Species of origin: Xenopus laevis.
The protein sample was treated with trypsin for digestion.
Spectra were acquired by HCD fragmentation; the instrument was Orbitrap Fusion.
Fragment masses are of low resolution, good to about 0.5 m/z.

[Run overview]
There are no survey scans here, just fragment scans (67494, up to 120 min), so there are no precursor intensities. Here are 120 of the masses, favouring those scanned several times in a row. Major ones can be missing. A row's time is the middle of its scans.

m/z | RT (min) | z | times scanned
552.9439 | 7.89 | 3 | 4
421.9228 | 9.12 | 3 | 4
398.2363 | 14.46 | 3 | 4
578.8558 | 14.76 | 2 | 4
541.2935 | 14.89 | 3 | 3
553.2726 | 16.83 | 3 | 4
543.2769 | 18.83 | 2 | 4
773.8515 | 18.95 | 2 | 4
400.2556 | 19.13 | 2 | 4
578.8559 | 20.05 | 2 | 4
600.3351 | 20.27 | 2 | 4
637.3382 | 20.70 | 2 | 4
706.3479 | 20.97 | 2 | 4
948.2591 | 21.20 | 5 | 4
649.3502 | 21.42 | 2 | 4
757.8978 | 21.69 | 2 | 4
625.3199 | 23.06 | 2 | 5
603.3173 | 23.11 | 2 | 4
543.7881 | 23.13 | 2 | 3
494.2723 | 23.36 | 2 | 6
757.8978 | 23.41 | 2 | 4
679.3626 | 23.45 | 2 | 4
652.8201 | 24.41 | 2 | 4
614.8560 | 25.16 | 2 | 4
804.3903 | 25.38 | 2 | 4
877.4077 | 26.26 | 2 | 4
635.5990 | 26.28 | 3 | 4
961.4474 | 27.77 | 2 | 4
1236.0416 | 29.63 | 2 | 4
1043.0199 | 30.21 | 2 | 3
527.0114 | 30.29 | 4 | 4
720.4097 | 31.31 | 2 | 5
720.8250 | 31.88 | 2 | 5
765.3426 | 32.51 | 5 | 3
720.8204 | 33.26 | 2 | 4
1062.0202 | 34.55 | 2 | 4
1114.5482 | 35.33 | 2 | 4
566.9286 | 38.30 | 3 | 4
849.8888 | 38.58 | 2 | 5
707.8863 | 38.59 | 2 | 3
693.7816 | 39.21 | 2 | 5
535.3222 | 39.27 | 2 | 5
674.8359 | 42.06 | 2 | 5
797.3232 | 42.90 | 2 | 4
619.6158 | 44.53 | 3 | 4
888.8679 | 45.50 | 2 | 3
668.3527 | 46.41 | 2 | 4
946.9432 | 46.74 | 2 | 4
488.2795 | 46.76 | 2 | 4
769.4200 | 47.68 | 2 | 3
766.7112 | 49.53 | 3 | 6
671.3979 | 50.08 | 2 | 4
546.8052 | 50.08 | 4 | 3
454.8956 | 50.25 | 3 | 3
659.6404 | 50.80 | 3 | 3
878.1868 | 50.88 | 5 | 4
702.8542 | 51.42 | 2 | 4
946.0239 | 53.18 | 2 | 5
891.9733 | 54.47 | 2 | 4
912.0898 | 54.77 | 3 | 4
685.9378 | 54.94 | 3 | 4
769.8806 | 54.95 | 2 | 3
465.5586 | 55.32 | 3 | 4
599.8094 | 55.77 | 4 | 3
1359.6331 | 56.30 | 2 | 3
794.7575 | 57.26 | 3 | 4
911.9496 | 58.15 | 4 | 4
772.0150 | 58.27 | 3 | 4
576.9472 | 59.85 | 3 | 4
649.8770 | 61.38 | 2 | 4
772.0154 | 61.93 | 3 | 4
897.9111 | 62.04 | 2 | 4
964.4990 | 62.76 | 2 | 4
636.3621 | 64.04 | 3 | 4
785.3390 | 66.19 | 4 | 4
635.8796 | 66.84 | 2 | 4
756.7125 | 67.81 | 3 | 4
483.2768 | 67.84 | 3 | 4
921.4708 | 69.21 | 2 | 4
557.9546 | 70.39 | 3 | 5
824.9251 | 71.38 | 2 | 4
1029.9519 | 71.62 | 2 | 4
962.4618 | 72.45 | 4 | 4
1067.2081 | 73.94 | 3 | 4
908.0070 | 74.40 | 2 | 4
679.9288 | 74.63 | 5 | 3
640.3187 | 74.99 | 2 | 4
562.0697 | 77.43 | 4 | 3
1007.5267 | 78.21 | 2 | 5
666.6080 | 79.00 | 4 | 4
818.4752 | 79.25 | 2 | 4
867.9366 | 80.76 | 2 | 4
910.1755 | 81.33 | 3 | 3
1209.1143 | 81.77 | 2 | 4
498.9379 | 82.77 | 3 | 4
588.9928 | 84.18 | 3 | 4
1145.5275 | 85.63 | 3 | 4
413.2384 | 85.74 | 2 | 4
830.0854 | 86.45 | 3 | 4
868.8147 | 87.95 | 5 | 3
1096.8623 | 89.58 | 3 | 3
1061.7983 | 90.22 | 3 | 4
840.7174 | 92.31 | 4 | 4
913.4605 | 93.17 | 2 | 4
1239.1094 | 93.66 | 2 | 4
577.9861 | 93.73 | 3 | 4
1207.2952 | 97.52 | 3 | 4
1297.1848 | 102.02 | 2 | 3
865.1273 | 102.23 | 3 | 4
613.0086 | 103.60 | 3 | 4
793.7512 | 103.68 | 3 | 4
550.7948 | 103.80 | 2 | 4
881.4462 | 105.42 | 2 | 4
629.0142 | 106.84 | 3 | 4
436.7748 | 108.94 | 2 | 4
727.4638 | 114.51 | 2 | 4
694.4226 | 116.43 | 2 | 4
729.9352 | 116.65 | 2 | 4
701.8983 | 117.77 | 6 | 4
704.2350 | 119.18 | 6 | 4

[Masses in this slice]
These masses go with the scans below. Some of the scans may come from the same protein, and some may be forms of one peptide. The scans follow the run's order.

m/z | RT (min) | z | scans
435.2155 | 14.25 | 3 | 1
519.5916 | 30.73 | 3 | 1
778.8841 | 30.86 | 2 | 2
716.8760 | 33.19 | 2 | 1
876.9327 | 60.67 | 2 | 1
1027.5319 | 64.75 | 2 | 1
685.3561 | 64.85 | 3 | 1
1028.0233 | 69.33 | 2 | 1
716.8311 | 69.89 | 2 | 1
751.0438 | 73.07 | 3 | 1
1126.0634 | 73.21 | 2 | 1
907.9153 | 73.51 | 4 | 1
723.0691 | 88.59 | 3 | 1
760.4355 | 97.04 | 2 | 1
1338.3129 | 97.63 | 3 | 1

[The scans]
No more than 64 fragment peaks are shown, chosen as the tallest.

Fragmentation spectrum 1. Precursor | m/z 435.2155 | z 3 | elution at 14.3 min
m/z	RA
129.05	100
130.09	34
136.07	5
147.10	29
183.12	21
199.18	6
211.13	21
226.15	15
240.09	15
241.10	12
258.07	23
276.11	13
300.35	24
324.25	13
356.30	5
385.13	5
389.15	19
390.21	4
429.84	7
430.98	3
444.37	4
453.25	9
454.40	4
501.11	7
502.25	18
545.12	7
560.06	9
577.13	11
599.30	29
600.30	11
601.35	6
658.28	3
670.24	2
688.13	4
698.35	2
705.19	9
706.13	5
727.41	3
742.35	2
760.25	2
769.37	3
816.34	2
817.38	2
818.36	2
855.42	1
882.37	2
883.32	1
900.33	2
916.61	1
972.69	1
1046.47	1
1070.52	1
What each peak is:
y1-H2O	129.05
y1	147.10
y3++	183.12
y5++	240.09
b6	501.11
b2-H2O	199.18
b10	882.37
y9	916.61
Sequence: ESGGGLVQPGGSMK [0.30]

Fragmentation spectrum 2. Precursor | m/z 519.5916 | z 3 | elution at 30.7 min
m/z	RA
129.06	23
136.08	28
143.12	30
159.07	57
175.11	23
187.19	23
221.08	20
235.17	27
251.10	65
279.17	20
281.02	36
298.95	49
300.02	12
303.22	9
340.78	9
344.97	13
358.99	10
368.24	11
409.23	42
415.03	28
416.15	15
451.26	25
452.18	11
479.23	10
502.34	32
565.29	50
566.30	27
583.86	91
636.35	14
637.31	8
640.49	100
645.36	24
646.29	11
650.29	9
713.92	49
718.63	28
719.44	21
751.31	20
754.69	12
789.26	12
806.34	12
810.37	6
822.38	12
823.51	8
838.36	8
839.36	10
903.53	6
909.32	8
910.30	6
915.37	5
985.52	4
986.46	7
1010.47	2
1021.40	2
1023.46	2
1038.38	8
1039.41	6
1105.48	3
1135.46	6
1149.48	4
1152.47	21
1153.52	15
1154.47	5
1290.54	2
What each peak is:
imm W	159.07
y4	565.29
a2	143.12
imm Y	136.08
y3	451.26
y10++	645.36
y1	175.11
y9	1152.47
y5	751.31
y9 13C	1153.52
y10-H2O++	636.35
b8	806.34
y6	822.38
b7++	368.24
y7	909.32
y8	1038.38
y6 13C	823.51
y8 13C	1039.41
y9-NH3	1135.46
y7 13C	910.30
y8-NH3	1021.40
Sequence: VAPHNESAWNYLR [0.99]
Source protein: Protein farnesyltransferase/geranylgeranyltransferase type-1 subunit alpha (fnta.S, A9ULW7)

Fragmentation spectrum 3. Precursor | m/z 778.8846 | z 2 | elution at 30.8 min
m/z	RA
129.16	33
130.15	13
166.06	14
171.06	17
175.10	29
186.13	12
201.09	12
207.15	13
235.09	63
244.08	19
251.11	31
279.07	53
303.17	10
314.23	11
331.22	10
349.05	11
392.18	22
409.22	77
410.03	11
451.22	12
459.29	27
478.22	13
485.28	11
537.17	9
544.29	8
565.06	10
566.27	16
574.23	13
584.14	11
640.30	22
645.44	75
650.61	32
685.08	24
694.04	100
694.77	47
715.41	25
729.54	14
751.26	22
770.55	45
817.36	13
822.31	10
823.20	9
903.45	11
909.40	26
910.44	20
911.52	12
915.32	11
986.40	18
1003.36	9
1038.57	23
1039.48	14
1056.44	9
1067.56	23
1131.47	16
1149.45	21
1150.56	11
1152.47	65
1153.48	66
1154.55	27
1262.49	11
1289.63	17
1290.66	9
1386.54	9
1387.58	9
The same neutral mass as scan 2, at another charge and at about the same time. Recurring here: scan 2's y1, y3, y5, y6, y7, y8, y9 and y10++.
What each peak is:
y11++	694.04
y10++	645.44
y9	1152.47
y1	175.10
y7	909.40
y8	1038.57
y5	751.26
y10	1289.63
b2	171.06
y12++	729.54
y8 13C	1039.48
y3	451.22
y6	822.31
y11 13C	1387.58
y11	1386.54
y10 13C	1290.66
Sequence: VAPHNESAWNYLR [0.99]
Source protein: Protein farnesyltransferase/geranylgeranyltransferase type-1 subunit alpha (fnta.S, A9ULW7)

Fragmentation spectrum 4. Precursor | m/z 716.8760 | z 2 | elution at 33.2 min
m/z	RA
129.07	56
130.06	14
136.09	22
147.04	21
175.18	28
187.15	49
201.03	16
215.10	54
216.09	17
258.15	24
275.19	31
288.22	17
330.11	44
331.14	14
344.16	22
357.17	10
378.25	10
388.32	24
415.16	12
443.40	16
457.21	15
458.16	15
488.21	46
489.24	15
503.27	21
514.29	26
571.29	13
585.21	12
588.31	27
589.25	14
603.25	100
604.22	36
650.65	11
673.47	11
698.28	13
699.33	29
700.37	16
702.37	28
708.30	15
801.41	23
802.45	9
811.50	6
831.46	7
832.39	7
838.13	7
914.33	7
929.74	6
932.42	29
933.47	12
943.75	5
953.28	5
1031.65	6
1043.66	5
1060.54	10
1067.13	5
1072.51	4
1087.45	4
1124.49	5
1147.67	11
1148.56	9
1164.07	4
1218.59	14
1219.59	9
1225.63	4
What each peak is:
y6	603.25
y1-H2O	129.07
b2	215.10
a2	187.15
y5-H2O	488.21
y6 13C	604.22
y9	932.42
y7	702.37
a3	258.15
y8	801.41
y1	147.04
y5-H2O 13C	489.24
y12	1218.59
y6-H2O	585.21
y9 13C	933.47
y11	1147.67
y4	378.25
y10	1060.54
y8 13C	802.45
y11 13C	1148.56
y12 13C	1219.59
y9-H2O	914.33
b11-H2O	1124.49
Sequence: TLASQMVVPQSSGK [0.99]
Source protein: Dynein axonemal assembly factor 3 (dnaaf3, Q32NQ7)

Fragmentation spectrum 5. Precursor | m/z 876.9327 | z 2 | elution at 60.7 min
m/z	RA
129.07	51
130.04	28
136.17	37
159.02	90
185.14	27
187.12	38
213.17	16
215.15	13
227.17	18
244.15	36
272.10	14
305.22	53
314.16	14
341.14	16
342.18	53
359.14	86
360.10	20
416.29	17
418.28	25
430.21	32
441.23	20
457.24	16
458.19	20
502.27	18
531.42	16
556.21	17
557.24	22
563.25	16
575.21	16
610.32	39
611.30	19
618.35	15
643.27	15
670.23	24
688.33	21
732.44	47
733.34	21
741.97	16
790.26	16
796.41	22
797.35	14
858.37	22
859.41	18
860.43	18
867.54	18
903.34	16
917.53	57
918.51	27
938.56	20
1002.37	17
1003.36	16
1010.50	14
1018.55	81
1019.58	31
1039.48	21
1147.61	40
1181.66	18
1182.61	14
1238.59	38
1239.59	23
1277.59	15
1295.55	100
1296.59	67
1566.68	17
What each peak is:
y14	1295.55
b3	359.14
y11	1018.55
y14 13C	1296.59
y10	917.53
y3	305.22
y1-H2O	129.07
y8	732.44
y13	1238.59
imm Y	136.17
b2	244.15
a4	430.21
y11 13C	1019.58
y10 13C	918.51
y4	418.28
y13 13C	1239.59
y8 13C	733.34
b4-NH3	441.23
b3 13C	360.10
b4	458.19
y12	1181.66
y17	1566.68
b3-H2O	341.14
y5	531.42
y6	618.35
y14-H2O	1277.59
y12 13C	1182.61
Sequence: WGDVGGYTGQGGSLLGTK [0.99]
Source protein: ATP-dependent 6-phosphofructokinase (pfkp.S, A0A8J1L0B3)

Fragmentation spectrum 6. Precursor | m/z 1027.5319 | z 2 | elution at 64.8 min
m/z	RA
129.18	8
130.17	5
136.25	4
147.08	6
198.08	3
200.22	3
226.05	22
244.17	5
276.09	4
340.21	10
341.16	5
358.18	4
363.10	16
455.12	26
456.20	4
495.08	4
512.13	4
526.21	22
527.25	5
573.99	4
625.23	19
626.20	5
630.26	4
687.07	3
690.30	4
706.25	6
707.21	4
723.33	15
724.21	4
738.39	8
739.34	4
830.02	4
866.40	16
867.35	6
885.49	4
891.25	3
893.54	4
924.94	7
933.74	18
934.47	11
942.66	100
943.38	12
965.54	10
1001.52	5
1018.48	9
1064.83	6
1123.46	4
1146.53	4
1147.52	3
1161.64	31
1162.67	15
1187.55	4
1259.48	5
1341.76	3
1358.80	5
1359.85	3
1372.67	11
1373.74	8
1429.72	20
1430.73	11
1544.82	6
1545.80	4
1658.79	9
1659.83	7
What each peak is:
y17++	942.66
y10	1161.64
y4	526.21
y13 or b14	1429.72
y5 or b6	625.23
y7	866.40
y3	363.10
y10 13C	1162.67
y12	1372.67
y8	965.54
y15	1658.79
parent-H2O++	1018.48
y6	738.39
y12 13C	1373.74
y1-H2O	129.18
y15 13C	1659.83
y14	1544.82
y7 13C	867.35
y1	147.08
y4 13C	527.25
y14 13C	1545.80
y15++	830.02
y2	276.09
y6 13C	739.34
y12++	687.07
Sequence: AVPQNDGPNPVVQIVYSEK [0.99]
Source protein: a variant or close relative of Protein farnesyltransferase/geranylgeranyltransferase type-1 subunit alpha (fnta.S, A9ULW7)

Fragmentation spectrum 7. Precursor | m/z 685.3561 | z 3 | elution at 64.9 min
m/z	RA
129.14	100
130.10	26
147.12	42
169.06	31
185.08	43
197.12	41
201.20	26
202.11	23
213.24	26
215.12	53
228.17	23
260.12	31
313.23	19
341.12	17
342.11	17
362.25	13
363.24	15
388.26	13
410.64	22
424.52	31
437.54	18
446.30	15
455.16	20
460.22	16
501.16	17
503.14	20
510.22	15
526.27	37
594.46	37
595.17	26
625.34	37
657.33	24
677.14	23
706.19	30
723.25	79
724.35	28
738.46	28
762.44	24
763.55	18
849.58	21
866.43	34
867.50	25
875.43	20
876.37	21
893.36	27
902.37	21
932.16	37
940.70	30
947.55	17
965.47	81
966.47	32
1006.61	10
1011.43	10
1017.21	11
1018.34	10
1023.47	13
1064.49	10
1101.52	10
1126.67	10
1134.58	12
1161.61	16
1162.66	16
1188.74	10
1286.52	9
The same neutral mass as scan 6, in a different charge state and at about the same time. Shared peaks include scan 6's y1, y3, y4, y6, y7, y8 and y10.
What each peak is:
y1-H2O	129.14
y8	965.47
y1	147.12
y5 or b6	625.34
y4	526.27
y7	866.43
y8 13C	966.47
y6	738.46
b9	893.36
b8-NH3	762.44
b9-NH3	876.37
b9-H2O	875.43
y5++ or b6++	313.23
y8-H2O	947.55
y10	1161.61
y3	363.24
b5	510.22
y9	1064.49
b12	1188.74
Sequence: AVPQNDGPNPVVQIVYSEK [0.99]
Source protein: a variant or close relative of Protein farnesyltransferase/geranylgeranyltransferase type-1 subunit alpha (fnta.S, A9ULW7)

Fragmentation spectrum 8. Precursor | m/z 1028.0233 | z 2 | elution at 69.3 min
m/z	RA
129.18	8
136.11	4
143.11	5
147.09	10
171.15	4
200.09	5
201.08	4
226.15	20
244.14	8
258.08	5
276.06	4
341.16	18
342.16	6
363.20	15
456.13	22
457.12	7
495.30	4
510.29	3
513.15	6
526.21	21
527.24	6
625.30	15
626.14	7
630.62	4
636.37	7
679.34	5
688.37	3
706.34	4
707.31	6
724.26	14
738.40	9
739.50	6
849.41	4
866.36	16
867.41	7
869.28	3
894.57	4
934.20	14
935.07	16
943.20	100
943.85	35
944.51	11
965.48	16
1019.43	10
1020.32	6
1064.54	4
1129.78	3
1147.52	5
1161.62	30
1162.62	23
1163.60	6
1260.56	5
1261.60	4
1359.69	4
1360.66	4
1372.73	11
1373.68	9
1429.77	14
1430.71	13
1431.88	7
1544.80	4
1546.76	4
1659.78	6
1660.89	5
What each peak is:
y17++	943.20
y10	1161.62
y10 13C	1162.62
y4	526.21
y7	866.36
y8	965.48
y5	625.30
y3	363.20
y13	1429.77
y17-H2O++	934.20
b14	1430.71
y12	1372.73
y1	147.09
y12 13C	1373.68
y6	738.40
y1-H2O	129.18
y7 13C	867.41
b14 13C	1431.88
y15	1659.78
y4 13C	527.24
a2	143.11
y15 13C	1660.89
y2-H2O	258.08
imm Y	136.11
y7-NH3	849.41
y13-H2O++	706.34
y2	276.06
y9	1064.54
y14	1544.80
b2	171.15
Sequence: AVPQDDGPNPVVQIVYSEK [0.99]
Source protein: Protein farnesyltransferase/geranylgeranyltransferase type-1 subunit alpha (fnta.S, A9ULW7)

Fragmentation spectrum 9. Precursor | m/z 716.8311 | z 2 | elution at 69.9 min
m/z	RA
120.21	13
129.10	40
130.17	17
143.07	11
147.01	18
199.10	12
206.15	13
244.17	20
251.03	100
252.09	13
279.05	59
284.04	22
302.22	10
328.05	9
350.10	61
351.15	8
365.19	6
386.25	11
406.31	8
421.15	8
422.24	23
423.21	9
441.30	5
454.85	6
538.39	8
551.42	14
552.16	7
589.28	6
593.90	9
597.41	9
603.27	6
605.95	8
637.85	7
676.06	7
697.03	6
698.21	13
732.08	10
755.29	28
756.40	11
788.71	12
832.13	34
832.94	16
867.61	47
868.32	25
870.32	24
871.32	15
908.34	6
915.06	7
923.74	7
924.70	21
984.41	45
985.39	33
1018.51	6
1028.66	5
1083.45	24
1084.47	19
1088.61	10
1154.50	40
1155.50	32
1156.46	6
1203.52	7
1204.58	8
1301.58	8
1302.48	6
What each peak is:
a2	251.03
b3	350.10
b2	279.05
y9	984.41
y1-H2O	129.10
y11	1154.50
y9 13C	985.39
y11 13C	1155.50
y7	755.29
y10	1083.45
y8	870.32
y4	422.24
y10 13C	1084.47
y1	147.01
y8 13C	871.32
y5	551.42
y6	698.21
imm F	120.21
y7 13C	756.40
y4 13C	423.21
b3 13C	351.15
y12	1301.58
a4	421.15
y3	365.19
y12 13C	1302.48
Sequence: MFAVNDGFEGFAK [0.99]
Source protein: ATP-dependent 6-phosphofructokinase (pfkp.S, A0A8J1L0B3)

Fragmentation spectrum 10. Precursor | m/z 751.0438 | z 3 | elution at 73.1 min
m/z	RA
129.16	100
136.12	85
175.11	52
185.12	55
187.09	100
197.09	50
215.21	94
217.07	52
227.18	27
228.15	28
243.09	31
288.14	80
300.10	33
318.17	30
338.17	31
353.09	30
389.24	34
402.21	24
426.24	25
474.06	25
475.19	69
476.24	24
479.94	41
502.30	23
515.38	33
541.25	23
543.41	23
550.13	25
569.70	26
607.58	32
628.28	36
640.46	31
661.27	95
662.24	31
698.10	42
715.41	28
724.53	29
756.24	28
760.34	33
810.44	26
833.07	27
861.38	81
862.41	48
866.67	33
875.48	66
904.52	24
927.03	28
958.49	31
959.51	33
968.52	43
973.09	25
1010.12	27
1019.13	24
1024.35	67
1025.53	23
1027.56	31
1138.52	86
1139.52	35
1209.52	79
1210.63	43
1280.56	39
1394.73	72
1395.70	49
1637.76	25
What each peak is:
a2	187.09
y4	661.27
b2	215.21
y8	1138.52
imm Y	136.12
y6	861.38
a3	288.14
y9	1209.52
y11	1394.73
y3	475.19
y7	1024.35
y14++	875.48
y1	175.11
b2-H2O	197.09
y11 13C	1395.70
y6 13C	862.41
y16++	968.52
y9 13C	1210.63
y11++	698.10
y10	1280.56
y8 13C	1139.52
y5	760.34
y15+++	607.58
y2	338.17
y4 13C	662.24
y17-H2O++	1010.12
y8++	569.70
y3 13C	476.24
y17++	1019.13
b5	502.30
y7 13C	1025.53
Sequence: LTTDAIELNAANYTVWHYR [0.99]
Source protein: Protein farnesyltransferase/geranylgeranyltransferase type-1 subunit alpha (fnta.S, A9ULW7)

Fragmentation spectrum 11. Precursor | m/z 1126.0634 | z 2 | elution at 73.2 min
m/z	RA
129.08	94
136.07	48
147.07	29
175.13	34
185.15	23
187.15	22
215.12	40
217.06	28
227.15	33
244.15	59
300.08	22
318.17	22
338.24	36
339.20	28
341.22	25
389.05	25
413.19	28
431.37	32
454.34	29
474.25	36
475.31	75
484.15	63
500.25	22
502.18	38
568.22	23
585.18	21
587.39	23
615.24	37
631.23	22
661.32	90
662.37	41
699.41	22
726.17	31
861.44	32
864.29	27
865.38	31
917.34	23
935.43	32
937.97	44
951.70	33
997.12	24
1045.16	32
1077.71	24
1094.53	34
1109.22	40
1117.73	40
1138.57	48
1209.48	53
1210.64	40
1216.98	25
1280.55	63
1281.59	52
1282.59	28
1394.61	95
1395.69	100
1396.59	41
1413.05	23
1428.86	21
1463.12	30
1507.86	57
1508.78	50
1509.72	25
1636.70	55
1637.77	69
The same neutral mass as scan 10, in a different charge state and at about the same time. Shared peaks include scan 10's y2, y3, y4, y6, y8, y9, y10 and y11.
What each peak is:
y11 13C	1395.69
y11	1394.61
y4	661.32
y3	475.31
y13 13C	1637.77
b5-H2O	484.15
y10	1280.55
y12	1507.86
y13	1636.70
y9	1209.48
y10 13C	1281.59
y12 13C	1508.78
y8	1138.57
imm Y	136.07
y4 13C	662.37
y9 13C	1210.64
b2	215.12
b5	502.18
b6	615.24
a5	474.25
y2	338.24
y1	175.13
y6	861.44
b4-H2O	413.19
a6	587.39
a2	187.15
Sequence: LTTDAIELNAANYTVWHYR [0.99]
Source protein: Protein farnesyltransferase/geranylgeranyltransferase type-1 subunit alpha (fnta.S, A9ULW7)

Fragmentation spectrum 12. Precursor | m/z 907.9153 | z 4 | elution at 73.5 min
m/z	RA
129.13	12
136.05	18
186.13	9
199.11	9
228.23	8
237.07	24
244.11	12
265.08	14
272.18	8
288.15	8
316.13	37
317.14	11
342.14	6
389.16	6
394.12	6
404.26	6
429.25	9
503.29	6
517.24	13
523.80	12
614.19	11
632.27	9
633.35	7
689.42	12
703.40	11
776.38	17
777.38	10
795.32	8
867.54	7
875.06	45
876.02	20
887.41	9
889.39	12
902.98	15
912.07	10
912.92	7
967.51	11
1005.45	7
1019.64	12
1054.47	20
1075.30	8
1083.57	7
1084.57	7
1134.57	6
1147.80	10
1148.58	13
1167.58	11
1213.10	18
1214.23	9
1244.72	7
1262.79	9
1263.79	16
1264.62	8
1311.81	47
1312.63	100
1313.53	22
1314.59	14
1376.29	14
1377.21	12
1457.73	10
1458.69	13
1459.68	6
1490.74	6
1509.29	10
What each peak is:
b22++	1312.63
y22++	1311.81
y22+++	875.06
b3	316.13
imm Y	136.05
y7	776.38
y15++	902.98
y23++	1376.29
y4	517.24
y8	889.39
y6	689.42
y1-H2O	129.13
y16++	967.51
b6	614.19
y7 13C	777.38
y19++	1147.80
y24++	1457.73
y5	632.27
y11 or y21++	1262.79
b4	429.25
b5++	272.18
a3	288.15
y11-H2O	1244.72
y18++	1083.57
y7++	389.16
y3	404.26
y13	1490.74
Sequence: SDIINATYEPTEEECEWKVEEEDISGDLKEK [0.99]
Source protein: Nucleosome assembly protein 1-like 1-A (nap1l1-a, Q4U0Y4)

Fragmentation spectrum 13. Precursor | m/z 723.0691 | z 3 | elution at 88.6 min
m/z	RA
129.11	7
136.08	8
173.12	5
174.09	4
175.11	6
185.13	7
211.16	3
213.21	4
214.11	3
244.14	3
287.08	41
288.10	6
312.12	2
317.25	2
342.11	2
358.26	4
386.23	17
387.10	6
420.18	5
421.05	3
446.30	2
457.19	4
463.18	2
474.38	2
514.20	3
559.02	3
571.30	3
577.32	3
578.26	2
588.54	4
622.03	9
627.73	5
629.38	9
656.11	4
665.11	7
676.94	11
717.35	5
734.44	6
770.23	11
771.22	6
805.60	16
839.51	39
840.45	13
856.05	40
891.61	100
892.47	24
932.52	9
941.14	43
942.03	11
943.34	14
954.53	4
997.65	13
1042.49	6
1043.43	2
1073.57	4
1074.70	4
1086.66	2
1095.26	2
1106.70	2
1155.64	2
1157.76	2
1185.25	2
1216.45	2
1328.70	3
What each peak is:
y16++	891.61
y17++	941.14
b2	287.08
y15++	856.05
y7	839.51
b3	386.23
y14++	805.60
y7 13C	840.45
y18++	997.65
y13++ or b14++	770.23
y11++	676.94
y5	629.38
y12++	734.44
y1	175.11
b3 13C	387.10
y8	954.53
b4	457.19
a3	358.26
b1	174.09
b12	1328.70
Sequence: [Acetyl]-MLVATAADRNKDPILEVLR [0.99]
Source protein: Methyltransferase-like 26 (mettl26, Q4V7T1)

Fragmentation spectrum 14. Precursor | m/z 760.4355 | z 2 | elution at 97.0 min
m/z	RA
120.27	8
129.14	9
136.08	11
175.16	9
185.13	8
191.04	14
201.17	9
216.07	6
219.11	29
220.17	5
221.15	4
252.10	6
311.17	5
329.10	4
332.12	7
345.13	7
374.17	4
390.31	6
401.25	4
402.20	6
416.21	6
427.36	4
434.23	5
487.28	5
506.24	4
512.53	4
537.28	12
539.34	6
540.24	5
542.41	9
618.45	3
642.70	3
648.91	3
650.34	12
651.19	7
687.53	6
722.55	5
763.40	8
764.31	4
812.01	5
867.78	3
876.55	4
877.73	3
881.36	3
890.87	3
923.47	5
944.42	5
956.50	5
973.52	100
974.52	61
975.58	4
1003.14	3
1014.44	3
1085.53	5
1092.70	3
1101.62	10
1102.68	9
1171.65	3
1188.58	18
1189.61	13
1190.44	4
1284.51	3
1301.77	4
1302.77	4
What each peak is:
y8	973.52
y8 13C	974.52
b2	219.11
y10	1188.58
a2	191.04
y10 13C	1189.61
y4	537.28
y5	650.34
y9	1101.62
y9 13C	1102.68
y1	175.16
y9-H2O++	542.41
b2-H2O	201.17
y6	763.40
b3	332.12
y3	390.31
b4-NH3	402.20
y8++	487.28
y8-NH3	956.50
y7	876.55
b4-H2O	401.25
y11	1301.77
y6 13C	764.31
y11 13C	1302.77
y10-NH3	1171.65
Sequence: FALSQPLLLFTNR [0.99]
Source protein: TBC1 domain family member 24 (tbc1d24, A1A5K6)

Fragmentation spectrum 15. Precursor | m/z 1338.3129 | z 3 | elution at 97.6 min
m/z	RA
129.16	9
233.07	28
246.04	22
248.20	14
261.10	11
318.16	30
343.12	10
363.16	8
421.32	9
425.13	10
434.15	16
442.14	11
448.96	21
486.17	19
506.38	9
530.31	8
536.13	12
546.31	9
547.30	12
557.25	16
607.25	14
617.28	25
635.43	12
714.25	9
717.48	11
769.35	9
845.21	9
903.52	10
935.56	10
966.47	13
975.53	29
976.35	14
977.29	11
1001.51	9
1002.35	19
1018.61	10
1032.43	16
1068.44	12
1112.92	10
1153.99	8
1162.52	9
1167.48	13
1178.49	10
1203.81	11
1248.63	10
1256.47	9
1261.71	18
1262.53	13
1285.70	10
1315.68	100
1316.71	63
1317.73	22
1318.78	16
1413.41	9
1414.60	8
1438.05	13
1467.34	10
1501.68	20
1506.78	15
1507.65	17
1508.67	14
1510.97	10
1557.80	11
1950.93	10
What each peak is:
y12	1315.68
y12 13C	1316.71
y18++	975.53
b2	246.04
y14	1501.68
b13	1507.65
y4	434.15
b19++ or y19++	1032.43
y2	248.20
b13 13C	1508.67
y18-H2O++	966.47
y5	547.30
b10	1178.49
b3	343.12
b18	1950.93
y1-H2O	129.16
b21++	1162.52
b23++	1256.47
y3	363.16
y5-NH3	530.31
Sequence: MNPYPVPEHLDN[Deamidated]VPTTSGIPYGMSVPLDESNLIADTK [0.65]
Source protein: Homeotic protein spalt-major (XELAEV_18046188mg, A0A974H0M4), if the peptide is right

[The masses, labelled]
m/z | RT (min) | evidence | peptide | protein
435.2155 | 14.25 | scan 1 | ESGGGLVQPGGSMK (only a guess) | -
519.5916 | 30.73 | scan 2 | VAPHNESAWNYLR | fnta.S
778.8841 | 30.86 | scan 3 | VAPHNESAWNYLR | fnta.S
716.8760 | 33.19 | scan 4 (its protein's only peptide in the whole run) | TLASQMVVPQSSGK | dnaaf3 (rests on one peptide)
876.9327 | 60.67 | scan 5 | WGDVGGYTGQGGSLLGTK | pfkp.S
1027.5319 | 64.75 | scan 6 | AVPQNDGPNPVVQIVYSEK | a variant or close relative of fnta.S
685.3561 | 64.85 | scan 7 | AVPQNDGPNPVVQIVYSEK | a variant or close relative of fnta.S
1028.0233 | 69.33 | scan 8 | AVPQDDGPNPVVQIVYSEK | fnta.S
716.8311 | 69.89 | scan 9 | MFAVNDGFEGFAK | pfkp.S
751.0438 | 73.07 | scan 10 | LTTDAIELNAANYTVWHYR | fnta.S
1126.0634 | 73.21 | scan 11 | LTTDAIELNAANYTVWHYR | fnta.S
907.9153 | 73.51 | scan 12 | SDIINATYEPTEEECEWKVEEEDISGDLKEK | nap1l1-a
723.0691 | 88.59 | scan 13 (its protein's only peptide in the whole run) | [Acetyl]-MLVATAADRNKDPILEVLR | mettl26 (rests on one peptide)
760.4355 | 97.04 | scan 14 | FALSQPLLLFTNR | tbc1d24
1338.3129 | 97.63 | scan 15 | MNPYPVPEHLDN[Deamidated]VPTTSGIPYGMSVPLDESNLIADTK (uncertain) | Homeotic protein spalt-major (A0A974H0M4), if the peptide is right

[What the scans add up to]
- Scans 2, 3, 6, 7, 8, 10 and 11: 4 peptides of Protein farnesyltransferase/geranylgeranyltransferase type-1 subunit alpha (fnta.S, A9ULW7) or of its close relatives.
- Scans 5 and 9: 2 peptides of ATP-dependent 6-phosphofructokinase (pfkp.S, A0A8J1L0B3). These scans cover residues 435-447 and 455-472 of its 835 residues.